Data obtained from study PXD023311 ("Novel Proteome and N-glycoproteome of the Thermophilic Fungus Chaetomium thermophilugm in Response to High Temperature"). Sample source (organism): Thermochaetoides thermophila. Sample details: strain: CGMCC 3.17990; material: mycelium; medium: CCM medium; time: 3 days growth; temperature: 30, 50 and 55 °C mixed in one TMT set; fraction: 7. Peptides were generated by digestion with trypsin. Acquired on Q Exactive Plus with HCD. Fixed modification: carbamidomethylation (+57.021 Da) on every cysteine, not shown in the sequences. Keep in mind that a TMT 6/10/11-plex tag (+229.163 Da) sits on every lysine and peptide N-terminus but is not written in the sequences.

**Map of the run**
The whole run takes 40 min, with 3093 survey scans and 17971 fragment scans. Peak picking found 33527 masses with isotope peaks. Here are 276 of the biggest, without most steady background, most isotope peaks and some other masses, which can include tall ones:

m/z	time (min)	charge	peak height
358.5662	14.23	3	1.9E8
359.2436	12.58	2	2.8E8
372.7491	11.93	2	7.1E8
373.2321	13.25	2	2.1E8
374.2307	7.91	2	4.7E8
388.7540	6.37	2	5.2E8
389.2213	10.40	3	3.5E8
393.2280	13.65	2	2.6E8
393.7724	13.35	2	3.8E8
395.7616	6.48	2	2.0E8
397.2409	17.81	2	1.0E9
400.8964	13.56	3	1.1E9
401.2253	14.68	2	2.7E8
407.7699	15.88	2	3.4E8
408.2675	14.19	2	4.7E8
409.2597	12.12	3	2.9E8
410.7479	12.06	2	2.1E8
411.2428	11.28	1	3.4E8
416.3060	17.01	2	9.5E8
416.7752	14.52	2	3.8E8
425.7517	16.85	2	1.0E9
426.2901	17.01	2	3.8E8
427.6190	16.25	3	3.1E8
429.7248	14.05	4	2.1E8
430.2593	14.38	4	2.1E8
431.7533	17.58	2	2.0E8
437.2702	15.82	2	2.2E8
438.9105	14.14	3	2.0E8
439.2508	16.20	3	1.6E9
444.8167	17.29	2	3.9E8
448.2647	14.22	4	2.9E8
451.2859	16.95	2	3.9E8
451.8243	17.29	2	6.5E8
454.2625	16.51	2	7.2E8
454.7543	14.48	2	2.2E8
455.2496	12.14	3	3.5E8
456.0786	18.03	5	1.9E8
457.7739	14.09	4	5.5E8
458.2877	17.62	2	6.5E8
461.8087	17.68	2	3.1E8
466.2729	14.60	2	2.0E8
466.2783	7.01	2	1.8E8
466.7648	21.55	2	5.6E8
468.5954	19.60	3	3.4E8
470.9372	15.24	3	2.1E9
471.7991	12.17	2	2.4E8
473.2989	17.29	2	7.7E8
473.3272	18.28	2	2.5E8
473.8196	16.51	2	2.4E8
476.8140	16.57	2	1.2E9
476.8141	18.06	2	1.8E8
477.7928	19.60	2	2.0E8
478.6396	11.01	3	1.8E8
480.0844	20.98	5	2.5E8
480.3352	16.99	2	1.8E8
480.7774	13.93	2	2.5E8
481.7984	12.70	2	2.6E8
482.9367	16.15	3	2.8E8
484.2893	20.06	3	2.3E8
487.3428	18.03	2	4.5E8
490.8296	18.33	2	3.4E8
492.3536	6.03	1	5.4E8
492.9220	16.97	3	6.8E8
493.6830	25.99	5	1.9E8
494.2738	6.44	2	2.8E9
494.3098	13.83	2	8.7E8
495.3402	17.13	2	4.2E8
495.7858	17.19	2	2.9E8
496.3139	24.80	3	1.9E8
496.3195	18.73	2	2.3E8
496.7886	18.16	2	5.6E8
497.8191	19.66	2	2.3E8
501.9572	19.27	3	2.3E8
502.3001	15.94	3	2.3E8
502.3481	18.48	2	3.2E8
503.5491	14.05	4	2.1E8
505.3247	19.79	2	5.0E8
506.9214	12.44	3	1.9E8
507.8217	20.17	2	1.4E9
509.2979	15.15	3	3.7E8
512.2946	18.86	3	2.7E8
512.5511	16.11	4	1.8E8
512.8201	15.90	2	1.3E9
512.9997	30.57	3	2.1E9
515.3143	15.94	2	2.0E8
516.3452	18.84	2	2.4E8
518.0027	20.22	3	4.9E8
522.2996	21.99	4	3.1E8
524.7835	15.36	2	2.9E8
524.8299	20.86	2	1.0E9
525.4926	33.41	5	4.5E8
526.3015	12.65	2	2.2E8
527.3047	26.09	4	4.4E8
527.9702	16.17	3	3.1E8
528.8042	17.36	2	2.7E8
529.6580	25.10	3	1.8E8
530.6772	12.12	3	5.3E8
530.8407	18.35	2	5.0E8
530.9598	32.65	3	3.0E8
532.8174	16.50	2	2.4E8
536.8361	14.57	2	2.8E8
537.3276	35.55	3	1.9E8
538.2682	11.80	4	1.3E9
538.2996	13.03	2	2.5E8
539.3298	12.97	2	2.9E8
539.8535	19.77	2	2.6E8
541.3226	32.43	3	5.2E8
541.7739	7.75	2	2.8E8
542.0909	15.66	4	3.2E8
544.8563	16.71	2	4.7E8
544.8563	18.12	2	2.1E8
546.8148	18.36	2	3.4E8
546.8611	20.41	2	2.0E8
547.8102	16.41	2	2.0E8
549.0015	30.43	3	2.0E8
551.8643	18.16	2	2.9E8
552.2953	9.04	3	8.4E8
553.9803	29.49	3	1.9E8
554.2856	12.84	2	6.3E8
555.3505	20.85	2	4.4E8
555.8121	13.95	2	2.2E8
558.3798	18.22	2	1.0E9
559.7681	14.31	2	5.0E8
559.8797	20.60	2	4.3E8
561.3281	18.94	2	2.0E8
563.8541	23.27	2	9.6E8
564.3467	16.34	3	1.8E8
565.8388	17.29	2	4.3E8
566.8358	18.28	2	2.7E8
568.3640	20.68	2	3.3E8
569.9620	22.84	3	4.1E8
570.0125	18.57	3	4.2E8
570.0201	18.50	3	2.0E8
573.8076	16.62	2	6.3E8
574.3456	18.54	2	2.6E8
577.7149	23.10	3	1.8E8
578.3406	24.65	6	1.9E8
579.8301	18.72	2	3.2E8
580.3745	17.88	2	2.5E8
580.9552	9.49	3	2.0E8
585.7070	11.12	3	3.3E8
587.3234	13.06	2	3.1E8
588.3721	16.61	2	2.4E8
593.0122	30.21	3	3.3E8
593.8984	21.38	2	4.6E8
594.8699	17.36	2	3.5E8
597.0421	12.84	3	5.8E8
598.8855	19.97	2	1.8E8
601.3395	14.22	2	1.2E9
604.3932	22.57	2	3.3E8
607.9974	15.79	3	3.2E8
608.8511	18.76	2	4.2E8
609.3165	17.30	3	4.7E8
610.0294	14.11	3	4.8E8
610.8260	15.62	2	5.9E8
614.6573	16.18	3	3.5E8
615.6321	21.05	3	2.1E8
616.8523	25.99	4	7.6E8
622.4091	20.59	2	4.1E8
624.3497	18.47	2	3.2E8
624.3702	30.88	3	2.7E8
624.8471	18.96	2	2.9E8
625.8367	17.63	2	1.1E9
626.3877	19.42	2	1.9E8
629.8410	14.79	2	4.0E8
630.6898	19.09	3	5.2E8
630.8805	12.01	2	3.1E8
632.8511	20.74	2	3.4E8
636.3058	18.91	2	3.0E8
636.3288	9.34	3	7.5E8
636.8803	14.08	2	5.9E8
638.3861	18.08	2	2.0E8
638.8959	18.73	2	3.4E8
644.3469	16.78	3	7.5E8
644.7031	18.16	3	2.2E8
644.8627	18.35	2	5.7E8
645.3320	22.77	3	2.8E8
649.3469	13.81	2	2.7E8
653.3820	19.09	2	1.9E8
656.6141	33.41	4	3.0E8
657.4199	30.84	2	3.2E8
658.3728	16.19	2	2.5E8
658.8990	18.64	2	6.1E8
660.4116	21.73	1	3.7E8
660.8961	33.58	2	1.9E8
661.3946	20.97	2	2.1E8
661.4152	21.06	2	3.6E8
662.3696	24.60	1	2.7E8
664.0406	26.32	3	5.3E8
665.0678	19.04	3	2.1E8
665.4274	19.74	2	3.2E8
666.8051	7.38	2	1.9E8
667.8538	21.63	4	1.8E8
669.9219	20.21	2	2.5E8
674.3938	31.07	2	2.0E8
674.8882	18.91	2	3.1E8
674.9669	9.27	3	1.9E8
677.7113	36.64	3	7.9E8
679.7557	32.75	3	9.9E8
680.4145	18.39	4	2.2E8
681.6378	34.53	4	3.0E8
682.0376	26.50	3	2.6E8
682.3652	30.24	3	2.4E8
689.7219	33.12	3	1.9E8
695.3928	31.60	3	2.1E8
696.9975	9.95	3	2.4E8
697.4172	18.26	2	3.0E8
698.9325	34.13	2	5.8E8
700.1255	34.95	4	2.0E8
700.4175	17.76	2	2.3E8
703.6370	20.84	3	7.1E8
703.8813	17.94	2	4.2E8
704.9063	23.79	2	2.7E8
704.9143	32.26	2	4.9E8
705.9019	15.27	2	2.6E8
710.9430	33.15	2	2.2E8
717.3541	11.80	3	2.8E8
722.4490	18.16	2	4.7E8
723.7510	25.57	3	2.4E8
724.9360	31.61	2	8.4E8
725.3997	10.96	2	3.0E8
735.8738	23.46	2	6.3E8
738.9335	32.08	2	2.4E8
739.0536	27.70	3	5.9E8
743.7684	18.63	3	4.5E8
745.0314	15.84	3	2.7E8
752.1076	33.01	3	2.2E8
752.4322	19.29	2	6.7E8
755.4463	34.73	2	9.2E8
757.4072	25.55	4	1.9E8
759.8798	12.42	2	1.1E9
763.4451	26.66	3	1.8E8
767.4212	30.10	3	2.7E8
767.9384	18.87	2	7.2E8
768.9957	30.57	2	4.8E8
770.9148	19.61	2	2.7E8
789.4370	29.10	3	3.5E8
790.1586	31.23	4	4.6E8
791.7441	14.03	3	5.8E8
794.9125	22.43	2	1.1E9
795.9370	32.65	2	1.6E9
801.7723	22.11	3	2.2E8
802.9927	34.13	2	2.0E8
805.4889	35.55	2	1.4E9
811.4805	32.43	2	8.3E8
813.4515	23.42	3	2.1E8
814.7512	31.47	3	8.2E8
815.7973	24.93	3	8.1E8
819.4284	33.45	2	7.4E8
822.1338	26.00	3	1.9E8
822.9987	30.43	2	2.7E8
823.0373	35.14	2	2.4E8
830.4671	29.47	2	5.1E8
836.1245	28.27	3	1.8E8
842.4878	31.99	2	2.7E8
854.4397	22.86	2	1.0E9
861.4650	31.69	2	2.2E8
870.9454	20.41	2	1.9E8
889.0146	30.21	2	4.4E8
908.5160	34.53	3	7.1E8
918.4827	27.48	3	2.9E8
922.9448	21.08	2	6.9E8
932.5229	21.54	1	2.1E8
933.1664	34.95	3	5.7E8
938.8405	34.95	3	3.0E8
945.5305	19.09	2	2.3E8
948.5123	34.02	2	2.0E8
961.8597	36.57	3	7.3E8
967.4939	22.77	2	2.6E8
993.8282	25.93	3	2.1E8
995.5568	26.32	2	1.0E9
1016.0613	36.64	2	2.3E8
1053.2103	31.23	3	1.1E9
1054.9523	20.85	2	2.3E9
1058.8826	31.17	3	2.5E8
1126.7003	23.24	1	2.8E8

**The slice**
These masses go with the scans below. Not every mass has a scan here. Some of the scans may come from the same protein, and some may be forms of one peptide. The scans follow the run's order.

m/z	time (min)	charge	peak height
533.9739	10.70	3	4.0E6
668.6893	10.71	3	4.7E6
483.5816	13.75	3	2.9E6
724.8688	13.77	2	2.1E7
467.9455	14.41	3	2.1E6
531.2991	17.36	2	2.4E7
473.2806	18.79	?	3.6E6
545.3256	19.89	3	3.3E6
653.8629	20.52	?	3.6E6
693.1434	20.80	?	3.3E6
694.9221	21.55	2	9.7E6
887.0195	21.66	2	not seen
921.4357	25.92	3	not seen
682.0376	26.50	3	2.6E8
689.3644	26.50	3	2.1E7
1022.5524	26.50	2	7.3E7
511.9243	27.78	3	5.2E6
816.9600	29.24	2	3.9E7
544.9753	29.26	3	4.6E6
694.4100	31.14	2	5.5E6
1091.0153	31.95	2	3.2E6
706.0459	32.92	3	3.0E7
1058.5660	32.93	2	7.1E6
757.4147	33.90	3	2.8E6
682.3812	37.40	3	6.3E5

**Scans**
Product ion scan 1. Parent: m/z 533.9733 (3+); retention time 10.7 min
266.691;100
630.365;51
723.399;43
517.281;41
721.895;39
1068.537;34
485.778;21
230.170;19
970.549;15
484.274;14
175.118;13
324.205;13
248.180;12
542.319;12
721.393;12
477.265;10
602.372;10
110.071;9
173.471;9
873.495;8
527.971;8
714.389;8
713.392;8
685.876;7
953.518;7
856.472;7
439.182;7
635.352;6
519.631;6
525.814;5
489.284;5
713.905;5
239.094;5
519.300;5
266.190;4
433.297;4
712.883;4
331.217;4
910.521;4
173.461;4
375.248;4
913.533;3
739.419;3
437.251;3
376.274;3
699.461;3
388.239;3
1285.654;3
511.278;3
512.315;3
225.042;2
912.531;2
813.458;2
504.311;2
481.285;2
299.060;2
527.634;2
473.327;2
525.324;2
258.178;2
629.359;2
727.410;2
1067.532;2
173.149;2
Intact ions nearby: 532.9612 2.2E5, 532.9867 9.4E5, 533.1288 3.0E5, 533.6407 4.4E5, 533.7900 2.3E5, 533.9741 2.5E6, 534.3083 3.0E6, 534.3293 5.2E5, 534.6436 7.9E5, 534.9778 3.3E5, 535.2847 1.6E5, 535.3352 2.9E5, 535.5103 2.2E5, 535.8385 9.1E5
Peak labels: 175.118 = y1, 266.691 = y2++, 324.205 = y3++, 873.495 = y5, 437.251 = y5++, 970.549 = y6, 485.778 = y6++, 542.319 = y7++, 635.352 = y9++, 331.217 = b1, 388.239 = b2, 517.281 = b3, 630.365 = b4, 727.410 = b5, 953.518 = b7, 1068.537 = b8, 258.178 = y2-NH3++, 856.472 = y5-NH3, 477.265 = y6-NH3++, 489.284 = a3, 602.372 = a4, 527.971 = precursor-H2O+++, 439.182 = int. PPED, 230.170 = tag ion
Sequence: TGEIPPEDKR
Assignment confidence: very strong, 99%
From: Cinnamyl-alcohol dehydrogenase-like protein (CTHT_0001570, G0RZ36, Chaetomium thermophilum)

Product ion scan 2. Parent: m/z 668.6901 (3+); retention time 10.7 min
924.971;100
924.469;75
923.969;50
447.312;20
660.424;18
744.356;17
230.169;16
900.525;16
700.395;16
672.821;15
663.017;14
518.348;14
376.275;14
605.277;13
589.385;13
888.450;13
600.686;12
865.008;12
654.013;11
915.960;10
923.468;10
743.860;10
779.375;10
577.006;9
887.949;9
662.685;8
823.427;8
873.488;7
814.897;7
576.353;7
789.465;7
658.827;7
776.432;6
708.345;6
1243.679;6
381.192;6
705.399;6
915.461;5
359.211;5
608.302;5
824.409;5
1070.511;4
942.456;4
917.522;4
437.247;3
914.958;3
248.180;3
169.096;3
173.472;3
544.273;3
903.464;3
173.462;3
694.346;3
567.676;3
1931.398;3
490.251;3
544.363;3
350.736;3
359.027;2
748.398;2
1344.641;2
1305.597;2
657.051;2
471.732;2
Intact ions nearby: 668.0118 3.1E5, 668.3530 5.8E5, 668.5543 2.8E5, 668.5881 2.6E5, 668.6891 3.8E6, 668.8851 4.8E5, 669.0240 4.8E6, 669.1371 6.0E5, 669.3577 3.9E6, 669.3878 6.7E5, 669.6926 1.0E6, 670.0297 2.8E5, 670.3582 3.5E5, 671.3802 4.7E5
Peak labels: 376.275 = y1, 447.312 = y2, 518.348 = y3, 589.385 = y4, 660.424 = y5, 789.465 = y6, 917.522 = y7, 1243.679 = y10, 700.395 = y11++, 823.427 = y13++, 359.211 = b1, 490.251 = b2, 605.277 = b3, 381.192 = b4++, 544.273 = b7++, 608.302 = b8++, 1344.641 = b9, 672.821 = b9++, 708.345 = b10++, 743.860 = b11++, 779.375 = b12++, 814.897 = b13++, 744.356 = b4-NH3, 942.456 = b6-NH3, 471.732 = b6-NH3++, 1070.511 = b7-NH3, 662.685 = precursor-H2O+++, 663.017 = precursor-NH3+++, 230.169 = tag ion
Sequence: EMDRPTQQEAAAAK
Assignment confidence: very strong, 99%
From: Uncharacterized protein (CTHT_0054300, G0SBP4, Chaetomium thermophilum)

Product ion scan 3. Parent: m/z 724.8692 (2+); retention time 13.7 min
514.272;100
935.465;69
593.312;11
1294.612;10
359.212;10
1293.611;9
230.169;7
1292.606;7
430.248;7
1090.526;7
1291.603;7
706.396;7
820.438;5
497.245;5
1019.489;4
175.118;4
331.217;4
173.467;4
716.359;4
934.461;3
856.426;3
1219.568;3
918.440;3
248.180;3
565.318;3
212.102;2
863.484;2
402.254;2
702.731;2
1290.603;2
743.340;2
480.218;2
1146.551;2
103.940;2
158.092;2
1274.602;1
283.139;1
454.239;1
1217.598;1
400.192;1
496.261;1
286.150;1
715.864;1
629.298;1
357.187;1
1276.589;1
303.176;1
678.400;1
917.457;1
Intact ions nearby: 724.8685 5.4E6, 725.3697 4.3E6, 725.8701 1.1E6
Peak labels: 175.118 = y1, 303.176 = y3, 514.272 = y5, 629.298 = y6, 743.340 = y7, 856.426 = y8, 1019.489 = y9, 1090.526 = y10, 359.212 = b1, 430.248 = b2, 593.312 = b3, 706.396 = b4, 820.438 = b5, 935.465 = b6, 1146.551 = b8, 1217.598 = b9, 158.092 = y1-NH3, 286.150 = y3-NH3, 400.192 = y4-NH3, 497.245 = y5-NH3, 917.457 = b6-H2O, 918.440 = b6-NH3, 331.217 = a1, 402.254 = a2, 565.318 = a3, 678.400 = a4, 715.864 = precursor-H2O++, 716.359 = precursor-NH3++, 212.102 = int. PN, 283.139 = int. PNA, 230.169 = tag ion
Sequence: EAYLNDPNAGR
Assignment confidence: very strong, 99%
From: Meiotically up-regulated protein Msb1/Mug8 domain-containing protein (CTHT_0057410, G0SCJ0, Chaetomium thermophilum)

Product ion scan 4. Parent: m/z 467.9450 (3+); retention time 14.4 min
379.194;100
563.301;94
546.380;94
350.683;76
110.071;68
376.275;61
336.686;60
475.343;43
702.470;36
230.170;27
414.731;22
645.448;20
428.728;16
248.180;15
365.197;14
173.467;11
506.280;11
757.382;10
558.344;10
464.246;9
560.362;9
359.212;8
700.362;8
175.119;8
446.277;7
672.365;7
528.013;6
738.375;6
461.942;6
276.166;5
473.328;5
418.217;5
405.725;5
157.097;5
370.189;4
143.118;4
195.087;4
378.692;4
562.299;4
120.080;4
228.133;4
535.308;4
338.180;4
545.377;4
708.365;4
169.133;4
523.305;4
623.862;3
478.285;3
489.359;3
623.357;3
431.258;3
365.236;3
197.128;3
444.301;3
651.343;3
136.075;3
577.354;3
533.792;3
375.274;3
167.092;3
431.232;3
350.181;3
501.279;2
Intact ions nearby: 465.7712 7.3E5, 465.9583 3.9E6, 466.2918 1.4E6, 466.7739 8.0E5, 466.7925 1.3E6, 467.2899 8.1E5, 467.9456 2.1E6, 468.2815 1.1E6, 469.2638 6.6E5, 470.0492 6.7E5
Peak labels: 376.275 = y1, 475.343 = y2, 546.380 = y3, 645.448 = y4, 702.470 = y5, 359.212 = b1, 506.280 = b2, 563.301 = b3, 700.362 = b4, 350.683 = b4++, 757.382 = b5, 379.194 = b5++, 428.728 = b6++, 464.246 = b7++, 370.189 = b5-H2O++, 478.285 = a2, 535.308 = a3, 672.365 = a4, 461.942 = precursor-H2O+++, 157.097 = int. GV, 167.092 = int. GH-CO, 195.087 = int. GH, 228.133 = int. GVA, 110.071 = immonium H, 120.080 = immonium F, 230.170 = tag ion
Sequence: EFGHGVAVK
Assignment confidence: very strong, 99%
From: Ubiquitin carboxyl-terminal hydrolase (CTHT_0047410, G0S9W4, Chaetomium thermophilum)

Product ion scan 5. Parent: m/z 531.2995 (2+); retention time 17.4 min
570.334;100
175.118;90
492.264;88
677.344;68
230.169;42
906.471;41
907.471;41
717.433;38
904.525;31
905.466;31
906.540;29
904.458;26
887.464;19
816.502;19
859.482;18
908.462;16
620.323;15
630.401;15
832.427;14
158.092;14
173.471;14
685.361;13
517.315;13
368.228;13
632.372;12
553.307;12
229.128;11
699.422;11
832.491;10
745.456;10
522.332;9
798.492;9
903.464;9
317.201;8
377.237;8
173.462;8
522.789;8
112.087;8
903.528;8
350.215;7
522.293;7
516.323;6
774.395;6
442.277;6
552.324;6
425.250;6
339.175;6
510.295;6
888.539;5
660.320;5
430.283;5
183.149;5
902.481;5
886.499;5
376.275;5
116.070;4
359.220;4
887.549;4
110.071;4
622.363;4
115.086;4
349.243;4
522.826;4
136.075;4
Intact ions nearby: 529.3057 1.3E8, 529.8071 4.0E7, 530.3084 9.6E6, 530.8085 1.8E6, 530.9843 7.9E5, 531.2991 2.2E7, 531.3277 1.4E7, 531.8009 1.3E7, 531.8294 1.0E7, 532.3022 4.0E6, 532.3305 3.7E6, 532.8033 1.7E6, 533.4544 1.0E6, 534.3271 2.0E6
Peak labels: 175.118 = y1, 442.277 = y4, 570.334 = y5, 685.361 = y6, 377.237 = b1, 492.264 = b2, 620.323 = b3, 677.344 = b4, 774.395 = b5, 158.092 = y1-NH3, 368.228 = y3-NH3, 425.250 = y4-NH3, 553.307 = y5-NH3, 660.320 = b4-NH3, 349.243 = a1, 522.293 = precursor-H2O++, 522.789 = precursor-NH3++, 112.087 = immonium R-NH3, 230.169 = tag ion
Sequence: FDQGPLR
Assignment confidence: very strong, 99%
From: Meiotically up-regulated protein Msb1/Mug8 domain-containing protein (CTHT_0057410, G0SCJ0, Chaetomium thermophilum)
Probable co-eluting peptide: SISISVAR (2+, m/z 531.33): 430.283 = b2, 517.315 = b3, 630.401 = b4, 632.372 = y6, 717.433 = b5, 745.456 = y7, 816.502 = b6

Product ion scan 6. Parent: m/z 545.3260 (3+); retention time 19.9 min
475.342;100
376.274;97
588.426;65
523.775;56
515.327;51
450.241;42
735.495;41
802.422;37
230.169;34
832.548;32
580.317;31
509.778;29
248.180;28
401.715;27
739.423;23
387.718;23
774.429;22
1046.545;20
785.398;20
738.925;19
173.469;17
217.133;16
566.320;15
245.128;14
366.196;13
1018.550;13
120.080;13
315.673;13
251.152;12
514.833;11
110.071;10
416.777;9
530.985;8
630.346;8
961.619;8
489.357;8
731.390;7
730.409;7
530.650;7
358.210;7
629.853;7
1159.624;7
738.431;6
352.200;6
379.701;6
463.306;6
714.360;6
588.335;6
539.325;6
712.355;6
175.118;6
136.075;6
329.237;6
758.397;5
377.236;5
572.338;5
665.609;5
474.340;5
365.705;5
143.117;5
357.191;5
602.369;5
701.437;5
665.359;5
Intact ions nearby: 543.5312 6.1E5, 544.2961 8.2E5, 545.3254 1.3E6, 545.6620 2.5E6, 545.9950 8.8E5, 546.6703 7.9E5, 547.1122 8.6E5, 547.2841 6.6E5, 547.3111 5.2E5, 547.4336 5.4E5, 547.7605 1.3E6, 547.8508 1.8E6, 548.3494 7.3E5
Peak labels: 376.274 = y1, 475.342 = y2, 588.426 = y3, 735.495 = y4, 832.548 = y5, 416.777 = y5++, 251.152 = b2++, 315.673 = b3++, 731.390 = b4, 366.196 = b4++, 802.422 = b5, 401.715 = b5++, 450.241 = b6++, 1046.545 = b7, 523.775 = b7++, 1159.624 = b8, 580.317 = b8++, 629.853 = b9++, 714.360 = b4-NH3, 357.191 = b4-H2O++, 785.398 = b5-NH3, 774.429 = a5, 1018.550 = a7, 539.325 = precursor-H2O+++, 217.133 = int. PF-CO, 245.128 = int. PF, 358.210 = int. PFL, 120.080 = immonium F, 230.169 = tag ion
Sequence: RDETAPFLVK
Assignment confidence: very strong, 99%
From: Uncharacterized protein (CTHT_0024360, G0S5C9, Chaetomium thermophilum)

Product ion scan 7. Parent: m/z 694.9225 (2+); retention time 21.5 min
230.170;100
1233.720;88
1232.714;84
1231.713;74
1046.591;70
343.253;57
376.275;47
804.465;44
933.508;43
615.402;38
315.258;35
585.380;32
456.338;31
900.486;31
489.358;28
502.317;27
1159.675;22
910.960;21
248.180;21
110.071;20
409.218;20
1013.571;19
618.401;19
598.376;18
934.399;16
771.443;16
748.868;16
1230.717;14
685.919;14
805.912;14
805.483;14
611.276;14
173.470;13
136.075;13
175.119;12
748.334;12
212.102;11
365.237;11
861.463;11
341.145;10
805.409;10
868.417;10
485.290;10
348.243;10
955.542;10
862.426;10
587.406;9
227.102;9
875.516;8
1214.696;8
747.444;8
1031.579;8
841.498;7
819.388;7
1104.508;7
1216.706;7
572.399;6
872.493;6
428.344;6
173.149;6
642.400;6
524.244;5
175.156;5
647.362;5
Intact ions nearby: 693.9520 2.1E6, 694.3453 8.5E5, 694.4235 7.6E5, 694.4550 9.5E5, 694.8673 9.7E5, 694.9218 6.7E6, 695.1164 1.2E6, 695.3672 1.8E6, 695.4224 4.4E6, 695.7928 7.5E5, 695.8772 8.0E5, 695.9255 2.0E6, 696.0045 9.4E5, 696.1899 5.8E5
Peak labels: 376.275 = y1, 489.358 = y2, 618.401 = y3, 747.444 = y4, 804.465 = y5, 933.508 = y6, 1046.591 = y7, 343.253 = b1, 456.338 = b2, 585.380 = b3, 642.400 = b4, 771.443 = b5, 900.486 = b6, 1013.571 = b7, 315.258 = a1, 428.344 = a2, 872.493 = a6, 685.919 = precursor-H2O++, 230.170 = tag ion
Sequence: IIEGEELK
Assignment confidence: very strong, 99%
From: Uncharacterized protein (CTHT_0054300, G0SBP4, Chaetomium thermophilum)

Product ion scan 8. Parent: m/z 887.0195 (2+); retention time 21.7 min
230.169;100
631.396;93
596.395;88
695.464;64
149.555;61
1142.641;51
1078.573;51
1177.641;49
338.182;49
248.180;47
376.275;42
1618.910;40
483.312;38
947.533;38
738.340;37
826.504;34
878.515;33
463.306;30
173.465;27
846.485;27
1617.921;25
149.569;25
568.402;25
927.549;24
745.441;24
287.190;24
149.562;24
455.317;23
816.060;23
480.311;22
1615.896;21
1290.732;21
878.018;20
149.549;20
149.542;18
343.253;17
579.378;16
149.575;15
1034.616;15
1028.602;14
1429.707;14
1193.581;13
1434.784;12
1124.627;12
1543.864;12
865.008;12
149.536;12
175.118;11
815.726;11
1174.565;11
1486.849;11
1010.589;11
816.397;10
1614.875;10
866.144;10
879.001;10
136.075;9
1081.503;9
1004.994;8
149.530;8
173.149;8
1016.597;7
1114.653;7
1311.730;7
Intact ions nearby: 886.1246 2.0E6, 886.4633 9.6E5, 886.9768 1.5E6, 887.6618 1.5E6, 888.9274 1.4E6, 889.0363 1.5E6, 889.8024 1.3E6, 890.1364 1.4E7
Peak labels: 376.275 = y1, 463.306 = y2, 631.396 = y4, 745.441 = y5, 846.485 = y6, 947.533 = y7, 1078.573 = y8, 1177.641 = y9, 1290.732 = y10, 1486.849 = y12, 287.190 = b1, 483.312 = b3, 596.395 = b4, 695.464 = b5, 826.504 = b6, 927.549 = b7, 1028.602 = b8, 1142.641 = b9, 1010.589 = b8-H2O, 1124.627 = b9-H2O, 455.317 = a3, 568.402 = a4, 1114.653 = a9, 878.018 = precursor-H2O++, 230.169 = tag ion, 878.515 = precursor-H2O++ 13C
Sequence: GPVIVMTTNPASK
Assignment confidence: very strong, 99%
From: Pyridoxamine 5'-phosphate oxidase-like protein (CTHT_0001150, G0RYZ8, Chaetomium thermophilum)

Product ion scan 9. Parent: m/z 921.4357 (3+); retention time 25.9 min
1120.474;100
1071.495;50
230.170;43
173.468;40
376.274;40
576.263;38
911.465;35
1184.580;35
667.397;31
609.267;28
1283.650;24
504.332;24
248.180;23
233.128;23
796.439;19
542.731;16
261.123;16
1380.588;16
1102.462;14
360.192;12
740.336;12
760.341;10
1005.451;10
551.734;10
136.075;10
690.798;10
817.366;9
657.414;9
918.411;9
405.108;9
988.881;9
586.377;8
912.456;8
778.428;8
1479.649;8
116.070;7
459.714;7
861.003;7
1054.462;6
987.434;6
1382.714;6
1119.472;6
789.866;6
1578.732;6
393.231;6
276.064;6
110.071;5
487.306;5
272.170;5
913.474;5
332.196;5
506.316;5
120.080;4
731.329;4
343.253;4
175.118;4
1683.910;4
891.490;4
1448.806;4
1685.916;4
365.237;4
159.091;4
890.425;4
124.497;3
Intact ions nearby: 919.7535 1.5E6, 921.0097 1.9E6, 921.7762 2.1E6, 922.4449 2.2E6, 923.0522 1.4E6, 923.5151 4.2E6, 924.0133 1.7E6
Peak labels: 376.274 = y1, 504.332 = y2, 667.397 = y3, 796.439 = y4, 911.465 = y5, 1071.495 = y6, 1184.580 = y7, 1283.650 = y8, 1382.714 = y9, 576.263 = b3, 760.341 = b5, 817.366 = b6, 918.411 = b7, 1005.451 = b8, 1120.474 = b9, 1380.588 = b11, 1479.649 = b12, 1578.732 = b13, 487.306 = y2-NH3, 778.428 = y4-H2O, 1054.462 = y6-NH3, 987.434 = b8-H2O, 1102.462 = b9-H2O, 890.425 = a7, 233.128 = int. PY-CO, 261.123 = int. PY, 276.064 = int. CD, 360.192 = int. PYV, 405.108 = int. CDE, 136.075 = immonium Y, 230.170 = tag ion
Sequence: ACDPSGTSDPYVVLCDEYQK
Assignment confidence: very strong, 99%
From: Uncharacterized protein (CTHT_0054300, G0SBP4, Chaetomium thermophilum)

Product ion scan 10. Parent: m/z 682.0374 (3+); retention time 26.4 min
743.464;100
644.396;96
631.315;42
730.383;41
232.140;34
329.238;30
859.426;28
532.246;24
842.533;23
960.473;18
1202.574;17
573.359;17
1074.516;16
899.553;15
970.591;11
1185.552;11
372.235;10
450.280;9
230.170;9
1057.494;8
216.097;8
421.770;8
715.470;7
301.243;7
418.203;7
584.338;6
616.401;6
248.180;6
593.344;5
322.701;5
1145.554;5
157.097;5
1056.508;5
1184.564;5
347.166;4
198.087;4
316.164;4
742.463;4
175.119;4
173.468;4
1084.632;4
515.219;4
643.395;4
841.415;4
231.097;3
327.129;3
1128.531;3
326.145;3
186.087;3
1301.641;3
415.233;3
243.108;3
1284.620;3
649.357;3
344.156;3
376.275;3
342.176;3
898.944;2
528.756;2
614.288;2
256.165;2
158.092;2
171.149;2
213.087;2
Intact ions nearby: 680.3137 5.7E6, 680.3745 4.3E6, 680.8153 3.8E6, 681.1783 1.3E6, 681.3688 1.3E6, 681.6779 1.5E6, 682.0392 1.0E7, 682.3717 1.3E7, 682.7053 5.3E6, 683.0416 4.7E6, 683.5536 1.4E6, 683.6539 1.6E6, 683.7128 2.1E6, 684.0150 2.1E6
Peak labels: 175.119 = y1, 232.140 = y2, 347.166 = y3, 418.203 = y4, 532.246 = y5, 631.315 = y6, 316.164 = y6++, 730.383 = y7, 859.426 = y8, 960.473 = y9, 1074.516 = y10, 1145.554 = y11, 1202.574 = y12, 1301.641 = y13, 329.238 = b1, 573.359 = b3, 644.396 = b4, 743.464 = b5, 842.533 = b6, 899.553 = b7, 970.591 = b8, 1084.632 = b9, 158.092 = y1-NH3, 515.219 = y5-NH3, 614.288 = y6-NH3, 841.415 = y8-H2O, 1056.508 = y10-H2O, 1057.494 = y10-NH3, 528.756 = y10-H2O++, 1128.531 = y11-NH3, 1184.564 = y12-H2O, 1185.552 = y12-NH3, 1284.620 = y13-NH3, 301.243 = a1, 616.401 = a4, 715.470 = a5, 157.097 = int. VG, 186.087 = int. AN, 198.087 = int. NT-H2O, 213.087 = int. TE-H2O, 216.097 = int. NT, 231.097 = int. TE, 243.108 = int. GAN, 256.165 = int. VVG, 342.176 = int. VGAN, 344.156 = int. GANT, 415.233 = int. PFAV, 230.170 = tag ion
Sequence: VPFAVVGANTEVVNADGR
Assignment confidence: very strong, 99%
From: Septin-like protein (CTHT_0032480, G0S572, Chaetomium thermophilum)

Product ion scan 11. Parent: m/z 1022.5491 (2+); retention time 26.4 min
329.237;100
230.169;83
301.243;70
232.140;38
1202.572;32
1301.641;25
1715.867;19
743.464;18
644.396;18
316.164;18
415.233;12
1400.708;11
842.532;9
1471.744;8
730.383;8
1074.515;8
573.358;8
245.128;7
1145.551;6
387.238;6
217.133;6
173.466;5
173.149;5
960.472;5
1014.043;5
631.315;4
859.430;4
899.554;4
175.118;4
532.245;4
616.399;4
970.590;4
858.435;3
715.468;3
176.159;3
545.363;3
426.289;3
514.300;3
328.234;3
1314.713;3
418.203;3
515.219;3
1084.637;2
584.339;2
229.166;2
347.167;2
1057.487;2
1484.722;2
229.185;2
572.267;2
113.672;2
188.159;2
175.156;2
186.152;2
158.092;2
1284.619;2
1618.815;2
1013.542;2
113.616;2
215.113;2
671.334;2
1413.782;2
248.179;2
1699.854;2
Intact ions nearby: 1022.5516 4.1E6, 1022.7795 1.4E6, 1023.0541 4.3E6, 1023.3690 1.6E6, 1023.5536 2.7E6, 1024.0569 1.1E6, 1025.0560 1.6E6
Same neutral mass as scan 10, at another charge and at about the same time. The peaks in common include that scan's y6, y7, y8, y9, y10, y11, y12 and y13.
Peak labels: 175.118 = y1, 232.140 = y2, 347.167 = y3, 418.203 = y4, 532.245 = y5, 631.315 = y6, 730.383 = y7, 859.430 = y8, 960.472 = y9, 1074.515 = y10, 1145.551 = y11, 1202.572 = y12, 1301.641 = y13, 1400.708 = y14, 1471.744 = y15, 1618.815 = y16, 1715.867 = y17, 858.435 = y17++, 329.237 = b1, 426.289 = b2, 573.358 = b3, 644.396 = b4, 743.464 = b5, 842.532 = b6, 899.554 = b7, 970.590 = b8, 1084.637 = b9, 1314.713 = b11, 1413.782 = b12, 158.092 = y1-NH3, 215.113 = y2-NH3, 515.219 = y5-NH3, 1057.487 = y10-NH3, 1284.619 = y13-NH3, 301.243 = a1, 545.363 = a3, 616.399 = a4, 715.468 = a5, 1013.542 = precursor-H2O++, 1014.043 = precursor-NH3++, 217.133 = int. PF-CO, 245.128 = int. PF, 316.164 = int. PFA, 415.233 = int. PFAV, 514.300 = int. PFAVV, 230.169 = tag ion
Sequence: VPFAVVGANTEVVNADGR
Assignment confidence: very strong, 99%
From: Septin-like protein (CTHT_0032480, G0S572, Chaetomium thermophilum)

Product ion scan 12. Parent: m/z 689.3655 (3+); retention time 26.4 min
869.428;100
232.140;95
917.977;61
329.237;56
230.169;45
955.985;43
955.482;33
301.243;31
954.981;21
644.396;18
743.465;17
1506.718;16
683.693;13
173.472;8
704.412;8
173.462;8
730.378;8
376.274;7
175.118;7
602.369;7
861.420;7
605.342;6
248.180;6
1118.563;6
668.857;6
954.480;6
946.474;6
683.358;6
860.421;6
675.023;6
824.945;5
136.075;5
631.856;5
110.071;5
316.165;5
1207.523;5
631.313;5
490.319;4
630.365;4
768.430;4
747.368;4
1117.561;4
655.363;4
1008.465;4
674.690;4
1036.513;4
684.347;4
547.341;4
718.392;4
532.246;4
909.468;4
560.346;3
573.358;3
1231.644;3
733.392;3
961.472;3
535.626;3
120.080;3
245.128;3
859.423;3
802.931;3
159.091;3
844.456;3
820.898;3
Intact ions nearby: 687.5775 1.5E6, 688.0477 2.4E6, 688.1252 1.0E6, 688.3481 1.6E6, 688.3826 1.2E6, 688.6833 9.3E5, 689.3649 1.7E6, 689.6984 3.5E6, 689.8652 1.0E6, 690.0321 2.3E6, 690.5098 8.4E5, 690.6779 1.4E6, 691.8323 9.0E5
Relative to scan 10, this peptide measures about 21.98 Da heavier. Shared peaks include that scan's b3, b4, b5, y1, y2, y5, y6 and y7.
Peak labels: 175.118 = y1, 232.140 = y2, 532.246 = y5, 631.313 = y6, 730.378 = y7, 747.368 = y15++, 820.898 = y16++, 869.428 = y17++, 329.237 = b1, 573.358 = b3, 644.396 = b4, 743.465 = b5, 1207.523 = y12-NH3, 860.421 = y17-H2O++, 301.243 = a1, 683.358 = precursor-H2O+++, 683.693 = precursor-NH3+++, 245.128 = int. PF, 316.165 = int. PFA, 120.080 = immonium F, 230.169 = tag ion
Sequence: VPFAVVGANTEVVNADGR and a sodium ion in place of a proton (+21.982 Da), position not fixed by the fragments
Assignment confidence: strong, 90%
From: Septin-like protein (CTHT_0032480, G0S572, Chaetomium thermophilum)

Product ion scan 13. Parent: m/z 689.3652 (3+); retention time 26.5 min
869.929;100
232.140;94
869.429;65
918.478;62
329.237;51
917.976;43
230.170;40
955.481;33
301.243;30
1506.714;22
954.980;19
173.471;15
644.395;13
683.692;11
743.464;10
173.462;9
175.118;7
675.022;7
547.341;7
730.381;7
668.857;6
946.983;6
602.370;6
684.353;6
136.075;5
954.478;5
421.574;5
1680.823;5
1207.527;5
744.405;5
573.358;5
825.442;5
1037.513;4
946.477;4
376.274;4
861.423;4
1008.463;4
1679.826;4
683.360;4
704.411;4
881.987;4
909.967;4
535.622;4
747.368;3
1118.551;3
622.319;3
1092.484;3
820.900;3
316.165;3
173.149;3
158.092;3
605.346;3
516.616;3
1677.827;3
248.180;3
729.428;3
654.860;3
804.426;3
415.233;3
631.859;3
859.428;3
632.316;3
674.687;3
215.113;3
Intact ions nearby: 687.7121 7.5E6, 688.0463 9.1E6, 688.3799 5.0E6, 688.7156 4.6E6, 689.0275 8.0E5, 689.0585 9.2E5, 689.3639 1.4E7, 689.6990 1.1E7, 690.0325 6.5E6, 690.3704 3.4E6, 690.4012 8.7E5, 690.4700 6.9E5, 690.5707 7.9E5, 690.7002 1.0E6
The same precursor as scan 12 and at about the same time. The peaks in common include that scan's b4, b5, y1, y2, y7, y15++, y16++ and y17++.
Peak labels: 175.118 = y1, 232.140 = y2, 730.381 = y7, 747.368 = y15++, 820.900 = y16++, 869.429 = y17++, 329.237 = b1, 573.358 = b3, 644.395 = b4, 743.464 = b5, 158.092 = y1-NH3, 215.113 = y2-NH3, 1207.527 = y12-NH3, 301.243 = a1, 683.360 = precursor-H2O+++, 683.692 = precursor-NH3+++, 316.165 = int. PFA, 415.233 = int. PFAV, 230.170 = tag ion, 869.929 = y17++ 13C
Sequence: VPFAVVGANTEVVNADGR and a sodium ion in place of a proton (+21.982 Da), position not fixed by the fragments
Assignment confidence: strong, 90%
From: Septin-like protein (CTHT_0032480, G0S572, Chaetomium thermophilum)

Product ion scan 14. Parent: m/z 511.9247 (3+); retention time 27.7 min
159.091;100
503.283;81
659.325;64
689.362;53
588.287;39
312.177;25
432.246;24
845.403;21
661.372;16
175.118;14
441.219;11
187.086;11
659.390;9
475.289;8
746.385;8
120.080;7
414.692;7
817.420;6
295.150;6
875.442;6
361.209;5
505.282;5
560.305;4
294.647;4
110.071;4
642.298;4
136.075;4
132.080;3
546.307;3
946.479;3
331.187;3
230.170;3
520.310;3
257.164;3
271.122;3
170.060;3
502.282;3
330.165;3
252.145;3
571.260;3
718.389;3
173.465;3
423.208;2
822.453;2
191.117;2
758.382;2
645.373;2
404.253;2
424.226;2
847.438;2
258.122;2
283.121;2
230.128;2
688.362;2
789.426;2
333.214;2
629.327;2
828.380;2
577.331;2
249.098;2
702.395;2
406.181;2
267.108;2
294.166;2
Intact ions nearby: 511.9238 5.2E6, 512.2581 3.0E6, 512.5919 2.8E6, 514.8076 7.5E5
Peak labels: 175.118 = y1, 312.177 = y2, 441.219 = y3, 588.287 = y4, 294.647 = y4++, 659.325 = y5, 330.165 = y5++, 845.403 = y6, 423.208 = y6++, 361.209 = b1, 432.246 = b2, 503.283 = b3, 689.362 = b4, 875.442 = b5, 946.479 = b6, 294.166 = y2-H2O, 295.150 = y2-NH3, 571.260 = y4-NH3, 642.298 = y5-NH3, 828.380 = y6-NH3, 414.692 = y6-NH3++, 333.214 = a1, 404.253 = a2, 475.289 = a3, 230.128 = int. AW-CO, 249.098 = int. EH-H2O, 258.122 = int. AW, 267.108 = int. EH, 110.071 = immonium H, 120.080 = immonium F, 159.091 = immonium W, 230.170 = tag ion
Sequence: MAAWWAFEHR
Assignment confidence: very strong, 99%
From: Meiotically up-regulated protein Msb1/Mug8 domain-containing protein (CTHT_0057410, G0SCJ0, Chaetomium thermophilum)

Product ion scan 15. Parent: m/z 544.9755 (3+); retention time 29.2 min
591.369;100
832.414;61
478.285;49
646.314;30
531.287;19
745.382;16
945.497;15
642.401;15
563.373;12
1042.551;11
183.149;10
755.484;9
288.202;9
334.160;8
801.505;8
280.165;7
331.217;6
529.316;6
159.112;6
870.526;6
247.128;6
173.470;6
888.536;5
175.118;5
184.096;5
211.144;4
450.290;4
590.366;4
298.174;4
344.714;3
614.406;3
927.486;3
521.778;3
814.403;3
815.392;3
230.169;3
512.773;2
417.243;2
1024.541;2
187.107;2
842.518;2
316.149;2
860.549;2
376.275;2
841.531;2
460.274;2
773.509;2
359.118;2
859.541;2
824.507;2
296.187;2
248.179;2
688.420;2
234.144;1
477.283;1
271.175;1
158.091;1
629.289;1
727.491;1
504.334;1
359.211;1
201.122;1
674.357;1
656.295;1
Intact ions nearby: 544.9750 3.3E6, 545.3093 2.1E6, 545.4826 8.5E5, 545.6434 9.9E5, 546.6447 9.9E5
Peak labels: 175.118 = y1, 288.202 = y2, 417.243 = y3, 531.287 = y4, 646.314 = y5, 745.382 = y6, 832.414 = y7, 945.497 = y8, 1042.551 = y9, 521.778 = y9++, 331.217 = b1, 478.285 = b2, 591.369 = b3, 688.420 = b4, 801.505 = b5, 888.536 = b6, 158.091 = y1-NH3, 271.175 = y2-NH3, 629.289 = y5-NH3, 814.403 = y7-H2O, 815.392 = y7-NH3, 927.486 = y8-H2O, 1024.541 = y9-H2O, 512.773 = y9-H2O++, 460.274 = b2-H2O, 870.526 = b6-H2O, 450.290 = a2, 563.373 = a3, 773.509 = a5, 159.112 = int. SV-CO, 183.149 = int. IP-CO, 187.107 = int. SV, 201.122 = int. LS, 211.144 = int. IP, 280.165 = int. PLS-H2O, 298.174 = int. PLS, 359.118 = int. DNE, 230.169 = tag ion
Sequence: TFIPLSVDNELR
Assignment confidence: very strong, 99%
From: Meiotically up-regulated protein Msb1/Mug8 domain-containing protein (CTHT_0057410, G0SCJ0, Chaetomium thermophilum)

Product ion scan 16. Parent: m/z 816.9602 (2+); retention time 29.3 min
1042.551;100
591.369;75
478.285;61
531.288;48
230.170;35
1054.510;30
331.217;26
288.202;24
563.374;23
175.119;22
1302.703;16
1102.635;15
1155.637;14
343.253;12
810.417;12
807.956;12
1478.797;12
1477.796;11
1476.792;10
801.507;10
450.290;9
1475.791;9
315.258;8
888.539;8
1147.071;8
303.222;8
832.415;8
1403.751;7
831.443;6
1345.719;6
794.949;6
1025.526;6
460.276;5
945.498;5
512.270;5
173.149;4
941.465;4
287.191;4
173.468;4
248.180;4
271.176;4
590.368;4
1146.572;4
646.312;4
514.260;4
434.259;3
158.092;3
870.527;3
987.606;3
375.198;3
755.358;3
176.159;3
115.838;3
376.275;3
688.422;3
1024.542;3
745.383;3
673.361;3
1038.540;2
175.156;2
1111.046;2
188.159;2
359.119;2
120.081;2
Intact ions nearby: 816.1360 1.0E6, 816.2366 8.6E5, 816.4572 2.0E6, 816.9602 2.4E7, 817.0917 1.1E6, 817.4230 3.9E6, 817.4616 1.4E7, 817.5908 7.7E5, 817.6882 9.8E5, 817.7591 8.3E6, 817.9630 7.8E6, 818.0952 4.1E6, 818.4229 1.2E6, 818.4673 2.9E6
Same neutral mass as scan 15, at another charge and at about the same time. The peaks in common include scan 15's y1, y2, y4, y5, y6, y7, y8 and y9.
Peak labels: 175.119 = y1, 288.202 = y2, 531.288 = y4, 646.312 = y5, 745.383 = y6, 832.415 = y7, 945.498 = y8, 1042.551 = y9, 1155.637 = y10, 1302.703 = y11, 331.217 = b1, 478.285 = b2, 591.369 = b3, 688.422 = b4, 801.507 = b5, 888.539 = b6, 987.606 = b7, 1102.635 = b8, 1345.719 = b10, 158.092 = y1-NH3, 271.176 = y2-NH3, 514.260 = y4-NH3, 1024.542 = y9-H2O, 1025.526 = y9-NH3, 460.276 = b2-H2O, 870.527 = b6-H2O, 303.222 = a1, 450.290 = a2, 563.374 = a3, 807.956 = precursor-H2O++, 359.119 = int. DNE, 512.270 = int. PLSVD, 120.081 = immonium F, 230.170 = tag ion
Sequence: TFIPLSVDNELR
Assignment confidence: very strong, 99%
From: Meiotically up-regulated protein Msb1/Mug8 domain-containing protein (CTHT_0057410, G0SCJ0, Chaetomium thermophilum)

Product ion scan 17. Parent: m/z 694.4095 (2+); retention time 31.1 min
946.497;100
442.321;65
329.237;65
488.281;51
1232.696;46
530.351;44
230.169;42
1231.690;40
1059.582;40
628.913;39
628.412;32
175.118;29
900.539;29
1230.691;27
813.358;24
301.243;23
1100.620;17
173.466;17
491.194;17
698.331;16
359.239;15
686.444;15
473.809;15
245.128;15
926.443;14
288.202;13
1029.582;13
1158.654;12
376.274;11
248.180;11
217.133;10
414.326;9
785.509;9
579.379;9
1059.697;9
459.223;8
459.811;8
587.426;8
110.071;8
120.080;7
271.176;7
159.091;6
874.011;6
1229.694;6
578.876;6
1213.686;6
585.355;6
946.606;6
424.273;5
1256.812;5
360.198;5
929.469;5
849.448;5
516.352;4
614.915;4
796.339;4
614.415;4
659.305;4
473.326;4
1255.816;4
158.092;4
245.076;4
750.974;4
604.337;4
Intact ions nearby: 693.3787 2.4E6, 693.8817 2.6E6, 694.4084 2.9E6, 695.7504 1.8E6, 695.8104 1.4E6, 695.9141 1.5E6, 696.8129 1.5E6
Peak labels: 175.118 = y1, 288.202 = y2, 359.239 = y3, 488.281 = y4, 849.448 = y7, 946.497 = y8, 1059.582 = y9, 329.237 = b1, 442.321 = b2, 686.444 = b4, 785.509 = b5, 900.539 = b6, 1029.582 = b7, 1100.620 = b8, 158.092 = y1-NH3, 271.176 = y2-NH3, 929.469 = y8-NH3, 301.243 = a1, 414.326 = a2, 217.133 = int. PF-CO, 245.076 = int. DE, 245.128 = int. PF, 459.223 = int. PFVD, 659.305 = int. PFVDEA, 120.080 = immonium F, 230.169 = tag ion
Sequence: VIPFVDEAIR
Assignment confidence: very strong, 99%
From: Uncharacterized protein (CTHT_0054300, G0SBP4, Chaetomium thermophilum)

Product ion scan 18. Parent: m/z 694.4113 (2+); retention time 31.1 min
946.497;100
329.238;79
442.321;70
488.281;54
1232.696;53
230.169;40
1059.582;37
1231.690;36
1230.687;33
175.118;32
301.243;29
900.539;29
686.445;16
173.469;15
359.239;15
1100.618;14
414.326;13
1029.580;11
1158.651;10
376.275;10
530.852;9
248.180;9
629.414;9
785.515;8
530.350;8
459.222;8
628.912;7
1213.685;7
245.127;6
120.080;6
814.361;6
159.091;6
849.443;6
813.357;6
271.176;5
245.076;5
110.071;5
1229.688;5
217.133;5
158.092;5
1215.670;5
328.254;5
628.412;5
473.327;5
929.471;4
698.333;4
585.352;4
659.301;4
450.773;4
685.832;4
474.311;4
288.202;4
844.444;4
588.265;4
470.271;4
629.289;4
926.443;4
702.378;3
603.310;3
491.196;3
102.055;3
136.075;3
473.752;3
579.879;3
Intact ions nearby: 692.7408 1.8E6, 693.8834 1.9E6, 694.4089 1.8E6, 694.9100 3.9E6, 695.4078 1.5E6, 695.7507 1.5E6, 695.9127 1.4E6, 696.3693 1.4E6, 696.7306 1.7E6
The same precursor as scan 17 and at about the same time. The peaks in common include scan 17's b8, y1, y2, y3, y4, y7, y8 and y9.
Peak labels: 175.118 = y1, 288.202 = y2, 359.239 = y3, 488.281 = y4, 603.310 = y5, 702.378 = y6, 849.443 = y7, 946.497 = y8, 473.752 = y8++, 1059.582 = y9, 329.238 = b1, 442.321 = b2, 686.445 = b4, 785.515 = b5, 900.539 = b6, 1029.580 = b7, 1100.618 = b8, 158.092 = y1-NH3, 271.176 = y2-NH3, 470.271 = y4-H2O, 929.471 = y8-NH3, 301.243 = a1, 414.326 = a2, 217.133 = int. PF-CO, 245.076 = int. DE, 245.127 = int. PF, 459.222 = int. PFVD, 588.265 = int. PFVDE, 659.301 = int. PFVDEA, 102.055 = immonium E, 120.080 = immonium F, 230.169 = tag ion
Sequence: VIPFVDEAIR
Assignment confidence: very strong, 99%
From: Uncharacterized protein (CTHT_0054300, G0SBP4, Chaetomium thermophilum)

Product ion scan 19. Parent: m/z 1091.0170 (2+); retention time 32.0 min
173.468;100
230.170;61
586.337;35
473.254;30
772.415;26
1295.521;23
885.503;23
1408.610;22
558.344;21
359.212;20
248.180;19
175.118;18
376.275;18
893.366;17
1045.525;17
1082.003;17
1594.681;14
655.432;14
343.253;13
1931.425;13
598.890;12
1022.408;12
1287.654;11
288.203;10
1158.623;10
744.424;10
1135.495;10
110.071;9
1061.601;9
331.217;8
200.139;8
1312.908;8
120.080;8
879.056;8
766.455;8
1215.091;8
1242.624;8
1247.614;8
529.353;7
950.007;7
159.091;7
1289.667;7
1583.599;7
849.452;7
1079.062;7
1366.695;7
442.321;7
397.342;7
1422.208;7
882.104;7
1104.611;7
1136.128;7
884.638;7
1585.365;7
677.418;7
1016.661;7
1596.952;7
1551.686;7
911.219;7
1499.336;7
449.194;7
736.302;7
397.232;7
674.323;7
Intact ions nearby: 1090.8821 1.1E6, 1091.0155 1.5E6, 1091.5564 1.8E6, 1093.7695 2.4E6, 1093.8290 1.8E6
Peak labels: 175.118 = y1, 449.194 = y4, 893.366 = y8, 1022.408 = y9, 1135.495 = y10, 1295.521 = y11, 1408.610 = y12, 1594.681 = y13, 359.212 = b1, 473.254 = b2, 586.337 = b3, 772.415 = b4, 885.503 = b5, 1045.525 = b6, 1158.623 = b7, 1287.654 = b8, 331.217 = a1, 558.344 = a3, 744.424 = a4, 1082.003 = precursor-NH3++, 159.091 = immonium W, 230.170 = tag ion
Sequence: ENLWLCLECGNLGCGR at M+1
Assignment confidence: very strong, 99%
From: Ubiquitin carboxyl-terminal hydrolase (CTHT_0047410, G0S9W4, Chaetomium thermophilum)

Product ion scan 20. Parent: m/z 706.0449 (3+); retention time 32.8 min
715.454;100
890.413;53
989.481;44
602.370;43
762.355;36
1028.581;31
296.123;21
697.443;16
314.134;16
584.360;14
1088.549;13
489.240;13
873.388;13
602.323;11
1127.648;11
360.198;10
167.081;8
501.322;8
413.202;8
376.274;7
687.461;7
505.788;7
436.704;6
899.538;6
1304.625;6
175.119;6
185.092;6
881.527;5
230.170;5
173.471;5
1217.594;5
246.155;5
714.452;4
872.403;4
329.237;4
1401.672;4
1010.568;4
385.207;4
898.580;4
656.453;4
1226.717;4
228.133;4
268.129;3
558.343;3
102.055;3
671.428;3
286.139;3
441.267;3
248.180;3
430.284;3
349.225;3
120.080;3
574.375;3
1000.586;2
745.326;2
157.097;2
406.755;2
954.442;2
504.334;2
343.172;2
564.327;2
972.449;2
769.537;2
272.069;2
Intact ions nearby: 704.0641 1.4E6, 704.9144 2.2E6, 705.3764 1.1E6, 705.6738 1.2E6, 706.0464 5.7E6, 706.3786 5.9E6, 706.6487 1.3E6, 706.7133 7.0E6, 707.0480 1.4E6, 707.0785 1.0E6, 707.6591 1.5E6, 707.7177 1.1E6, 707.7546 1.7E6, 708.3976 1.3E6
Peak labels: 175.119 = y1, 246.155 = y2, 360.198 = y3, 489.240 = y4, 602.323 = y5, 762.355 = y6, 890.413 = y7, 989.481 = y8, 1088.549 = y9, 1217.594 = y10, 1304.625 = y11, 1401.672 = y12, 329.237 = b1, 430.284 = b2, 501.322 = b3, 602.370 = b4, 715.454 = b5, 899.538 = b7, 1028.581 = b8, 1127.648 = b9, 1226.717 = b10, 343.172 = y3-NH3, 745.326 = y6-NH3, 872.403 = y7-H2O, 873.388 = y7-NH3, 436.704 = y7-H2O++, 972.449 = y8-NH3, 584.360 = b4-H2O, 697.443 = b5-H2O, 881.527 = b7-H2O, 1010.568 = b8-H2O, 574.375 = a4, 687.461 = a5, 1000.586 = a8, 157.097 = int. PS-CO, 167.081 = int. PS-H2O, 185.092 = int. PS, 228.133 = int. VQ, 296.123 = int. PSE-H2O, 314.134 = int. PSE, 413.202 = int. PSEV, 102.055 = immonium E, 230.170 = tag ion
Sequence: VTATLPSEVVQCLENAR
Assignment confidence: very strong, 99%
From: Pyridoxamine 5'-phosphate oxidase-like protein (CTHT_0001150, G0RYZ8, Chaetomium thermophilum)

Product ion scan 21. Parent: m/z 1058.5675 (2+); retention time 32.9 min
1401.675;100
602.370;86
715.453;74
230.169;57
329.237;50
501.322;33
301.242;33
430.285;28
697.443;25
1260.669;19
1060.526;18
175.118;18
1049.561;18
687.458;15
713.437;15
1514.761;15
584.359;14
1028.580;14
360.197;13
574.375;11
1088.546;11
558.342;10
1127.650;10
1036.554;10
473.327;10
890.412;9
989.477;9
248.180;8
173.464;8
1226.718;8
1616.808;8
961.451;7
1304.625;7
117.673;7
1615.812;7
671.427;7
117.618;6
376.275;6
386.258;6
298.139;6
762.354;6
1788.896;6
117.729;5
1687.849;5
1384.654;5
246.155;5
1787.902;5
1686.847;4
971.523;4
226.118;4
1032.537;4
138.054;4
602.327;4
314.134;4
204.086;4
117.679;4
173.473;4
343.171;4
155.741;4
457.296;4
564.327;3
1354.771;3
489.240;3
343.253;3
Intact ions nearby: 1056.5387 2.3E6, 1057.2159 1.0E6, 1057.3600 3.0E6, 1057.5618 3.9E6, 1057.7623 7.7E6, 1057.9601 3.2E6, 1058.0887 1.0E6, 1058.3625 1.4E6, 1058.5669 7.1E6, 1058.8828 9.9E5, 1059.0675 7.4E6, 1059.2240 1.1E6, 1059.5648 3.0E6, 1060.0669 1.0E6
Same neutral mass as scan 20, at another charge and at about the same time. Recurring here: that scan's y4, y5, y6, y7, y8, y9, y11 and y12.
Peak labels: 175.118 = y1, 246.155 = y2, 360.197 = y3, 489.240 = y4, 602.327 = y5, 762.354 = y6, 890.412 = y7, 989.477 = y8, 1088.546 = y9, 1304.625 = y11, 1401.675 = y12, 1514.761 = y13, 1615.812 = y14, 1686.847 = y15, 1787.902 = y16, 329.237 = b1, 430.285 = b2, 501.322 = b3, 602.370 = b4, 715.453 = b5, 1028.580 = b8, 1127.650 = b9, 1226.718 = b10, 1354.771 = b11, 343.171 = y3-NH3, 1384.654 = y12-NH3, 584.359 = b4-H2O, 697.443 = b5-H2O, 301.242 = a1, 473.327 = a3, 574.375 = a4, 687.458 = a5, 1049.561 = precursor-H2O++, 314.134 = int. PSE, 230.169 = tag ion, 1616.808 = y14 13C, 1687.849 = y15 13C, 1788.896 = y16 13C
Sequence: VTATLPSEVVQCLENAR
Assignment confidence: very strong, 99%
From: Pyridoxamine 5'-phosphate oxidase-like protein (CTHT_0001150, G0RYZ8, Chaetomium thermophilum)

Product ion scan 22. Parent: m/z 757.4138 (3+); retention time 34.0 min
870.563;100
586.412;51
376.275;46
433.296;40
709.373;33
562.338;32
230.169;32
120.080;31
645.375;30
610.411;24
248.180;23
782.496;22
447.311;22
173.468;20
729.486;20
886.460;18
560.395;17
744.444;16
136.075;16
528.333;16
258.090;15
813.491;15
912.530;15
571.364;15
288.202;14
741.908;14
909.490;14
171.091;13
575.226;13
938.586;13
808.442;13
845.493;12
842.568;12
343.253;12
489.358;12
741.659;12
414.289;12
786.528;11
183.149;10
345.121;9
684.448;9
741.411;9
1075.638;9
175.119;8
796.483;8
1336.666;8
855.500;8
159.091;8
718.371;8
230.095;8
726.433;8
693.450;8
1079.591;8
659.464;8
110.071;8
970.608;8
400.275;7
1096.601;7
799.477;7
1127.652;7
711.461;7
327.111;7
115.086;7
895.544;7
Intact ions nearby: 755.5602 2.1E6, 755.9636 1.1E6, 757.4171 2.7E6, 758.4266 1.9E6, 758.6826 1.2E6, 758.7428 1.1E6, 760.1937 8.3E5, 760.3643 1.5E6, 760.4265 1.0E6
Peak labels: 376.275 = y1, 433.296 = y2, 562.338 = y3, 709.373 = y4, 808.442 = y5, 909.490 = y6, 343.253 = b1, 400.275 = b2, 610.411 = b4, 870.563 = b6, 1127.652 = b8, 645.375 = y4-CH4SO, 744.444 = y5-CH4SO, 845.493 = y6-CH4SO, 1079.591 = y8-CH4SO, 1336.666 = y10-CH4SO, 842.568 = a6, 327.111 = int. PCS-H2O, 345.121 = int. PCS, 120.080 = immonium F, 230.169 = tag ion
Sequence: IGPLFLPCSFTVM[Oxidation]EGK
Assignment confidence: very strong, 99%
From: DNA damage-inducible protein 1 (CTHT_0029630, G0S8E8, Chaetomium thermophilum)

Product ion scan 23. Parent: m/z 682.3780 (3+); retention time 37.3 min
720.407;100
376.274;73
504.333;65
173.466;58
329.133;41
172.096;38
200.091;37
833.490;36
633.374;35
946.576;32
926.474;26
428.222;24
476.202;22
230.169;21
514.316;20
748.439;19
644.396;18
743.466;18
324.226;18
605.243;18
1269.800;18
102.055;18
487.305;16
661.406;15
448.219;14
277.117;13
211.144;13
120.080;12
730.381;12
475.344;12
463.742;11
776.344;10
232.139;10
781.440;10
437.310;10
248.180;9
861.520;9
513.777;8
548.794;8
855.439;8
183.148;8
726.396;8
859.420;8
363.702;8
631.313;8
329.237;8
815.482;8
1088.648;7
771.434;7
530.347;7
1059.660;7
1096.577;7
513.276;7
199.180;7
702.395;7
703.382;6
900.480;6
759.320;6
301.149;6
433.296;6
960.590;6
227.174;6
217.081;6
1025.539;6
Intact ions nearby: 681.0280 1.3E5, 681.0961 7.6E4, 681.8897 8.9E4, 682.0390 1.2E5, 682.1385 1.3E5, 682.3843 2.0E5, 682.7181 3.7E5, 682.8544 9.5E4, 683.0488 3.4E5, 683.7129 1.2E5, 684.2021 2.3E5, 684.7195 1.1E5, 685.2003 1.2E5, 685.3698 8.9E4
Peak labels: 232.139 = y2, 631.313 = y6, 730.381 = y7, 859.420 = y8, 329.237 = b1, 644.396 = b4, 743.466 = b5, 102.055 = immonium E, 120.080 = immonium F, 230.169 = tag ion
Sequence: VPFAVVGANTEVVNADGR at M+1
Assignment confidence: weak, 50%
From: Septin-like protein (CTHT_0032480, G0S572, Chaetomium thermophilum), if the peptide is right

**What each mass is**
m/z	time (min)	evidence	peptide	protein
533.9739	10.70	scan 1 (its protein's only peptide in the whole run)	TGEIPPEDKR	Cinnamyl-alcohol dehydrogenase-like protein (G0RZ36) (rests on one peptide)
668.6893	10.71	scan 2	EMDRPTQQEAAAAK	Uncharacterized protein (G0SBP4)
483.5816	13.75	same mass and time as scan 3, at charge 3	EAYLNDPNAGR	Meiotically up-regulated protein Msb1/Mug8 domain-containing protein (G0SCJ0)
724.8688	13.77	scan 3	EAYLNDPNAGR	Meiotically up-regulated protein Msb1/Mug8 domain-containing protein (G0SCJ0)
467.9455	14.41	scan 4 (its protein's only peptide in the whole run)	EFGHGVAVK	Ubiquitin carboxyl-terminal hydrolase (G0S9W4) (rests on one peptide)
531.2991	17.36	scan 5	FDQGPLR	Meiotically up-regulated protein Msb1/Mug8 domain-containing protein (G0SCJ0)
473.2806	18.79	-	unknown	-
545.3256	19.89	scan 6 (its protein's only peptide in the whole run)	RDETAPFLVK	Uncharacterized protein (G0S5C9) (rests on one peptide)
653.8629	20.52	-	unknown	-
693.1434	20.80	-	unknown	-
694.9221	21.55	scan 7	IIEGEELK	Uncharacterized protein (G0SBP4)
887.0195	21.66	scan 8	GPVIVMTTNPASK	Pyridoxamine 5'-phosphate oxidase-like protein (G0RYZ8)
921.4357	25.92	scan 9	ACDPSGTSDPYVVLCDEYQK	Uncharacterized protein (G0SBP4)
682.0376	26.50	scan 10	VPFAVVGANTEVVNADGR	Septin-like protein (G0S572)
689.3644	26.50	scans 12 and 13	VPFAVVGANTEVVNADGR with a sodium ion in place of a proton (+21.982 Da); the site is not settled	Septin-like protein (G0S572)
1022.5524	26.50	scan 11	VPFAVVGANTEVVNADGR	Septin-like protein (G0S572)
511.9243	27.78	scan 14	MAAWWAFEHR	Meiotically up-regulated protein Msb1/Mug8 domain-containing protein (G0SCJ0)
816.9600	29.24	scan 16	TFIPLSVDNELR	Meiotically up-regulated protein Msb1/Mug8 domain-containing protein (G0SCJ0)
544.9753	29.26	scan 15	TFIPLSVDNELR	Meiotically up-regulated protein Msb1/Mug8 domain-containing protein (G0SCJ0)
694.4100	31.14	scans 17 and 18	VIPFVDEAIR	Uncharacterized protein (G0SBP4)
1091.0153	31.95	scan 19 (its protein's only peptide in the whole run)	ENLWLCLECGNLGCGR at M+1	Ubiquitin carboxyl-terminal hydrolase (G0S9W4) (rests on one peptide)
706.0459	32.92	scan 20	VTATLPSEVVQCLENAR	Pyridoxamine 5'-phosphate oxidase-like protein (G0RYZ8)
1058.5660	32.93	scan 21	VTATLPSEVVQCLENAR	Pyridoxamine 5'-phosphate oxidase-like protein (G0RYZ8)
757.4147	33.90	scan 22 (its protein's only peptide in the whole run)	IGPLFLPCSFTVM[Oxidation]EGK	DNA damage-inducible protein 1 (G0S8E8) (rests on one peptide)
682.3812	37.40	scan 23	VPFAVVGANTEVVNADGR at M+1 (uncertain)	Septin-like protein (G0S572), if the peptide is right

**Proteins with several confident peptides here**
- Scans 2, 7, 9, 17 and 18: 4 peptides of Uncharacterized protein (CTHT_0054300, G0SBP4, Chaetomium thermophilum). These scans cover residues 545-554, 633-646 and 727-754 of its 1201 residues.
- Scans 3, 5, 14, 15 and 16: 4 peptides of Meiotically up-regulated protein Msb1/Mug8 domain-containing protein (CTHT_0057410, G0SCJ0, Chaetomium thermophilum). These scans cover residues 155-166, 197-206, 652-662 and 895-901 of its 1063 residues.
- Scans 4 and 19: 2 peptides of Ubiquitin carboxyl-terminal hydrolase (CTHT_0047410, G0S9W4, Chaetomium thermophilum). These scans cover residues 180-195 and 213-221 of its 774 residues.
- Scans 8, 20 and 21: 2 peptides of Pyridoxamine 5'-phosphate oxidase-like protein (CTHT_0001150, G0RYZ8, Chaetomium thermophilum). These scans cover residues 3-19 and 49-61 of its 214 residues.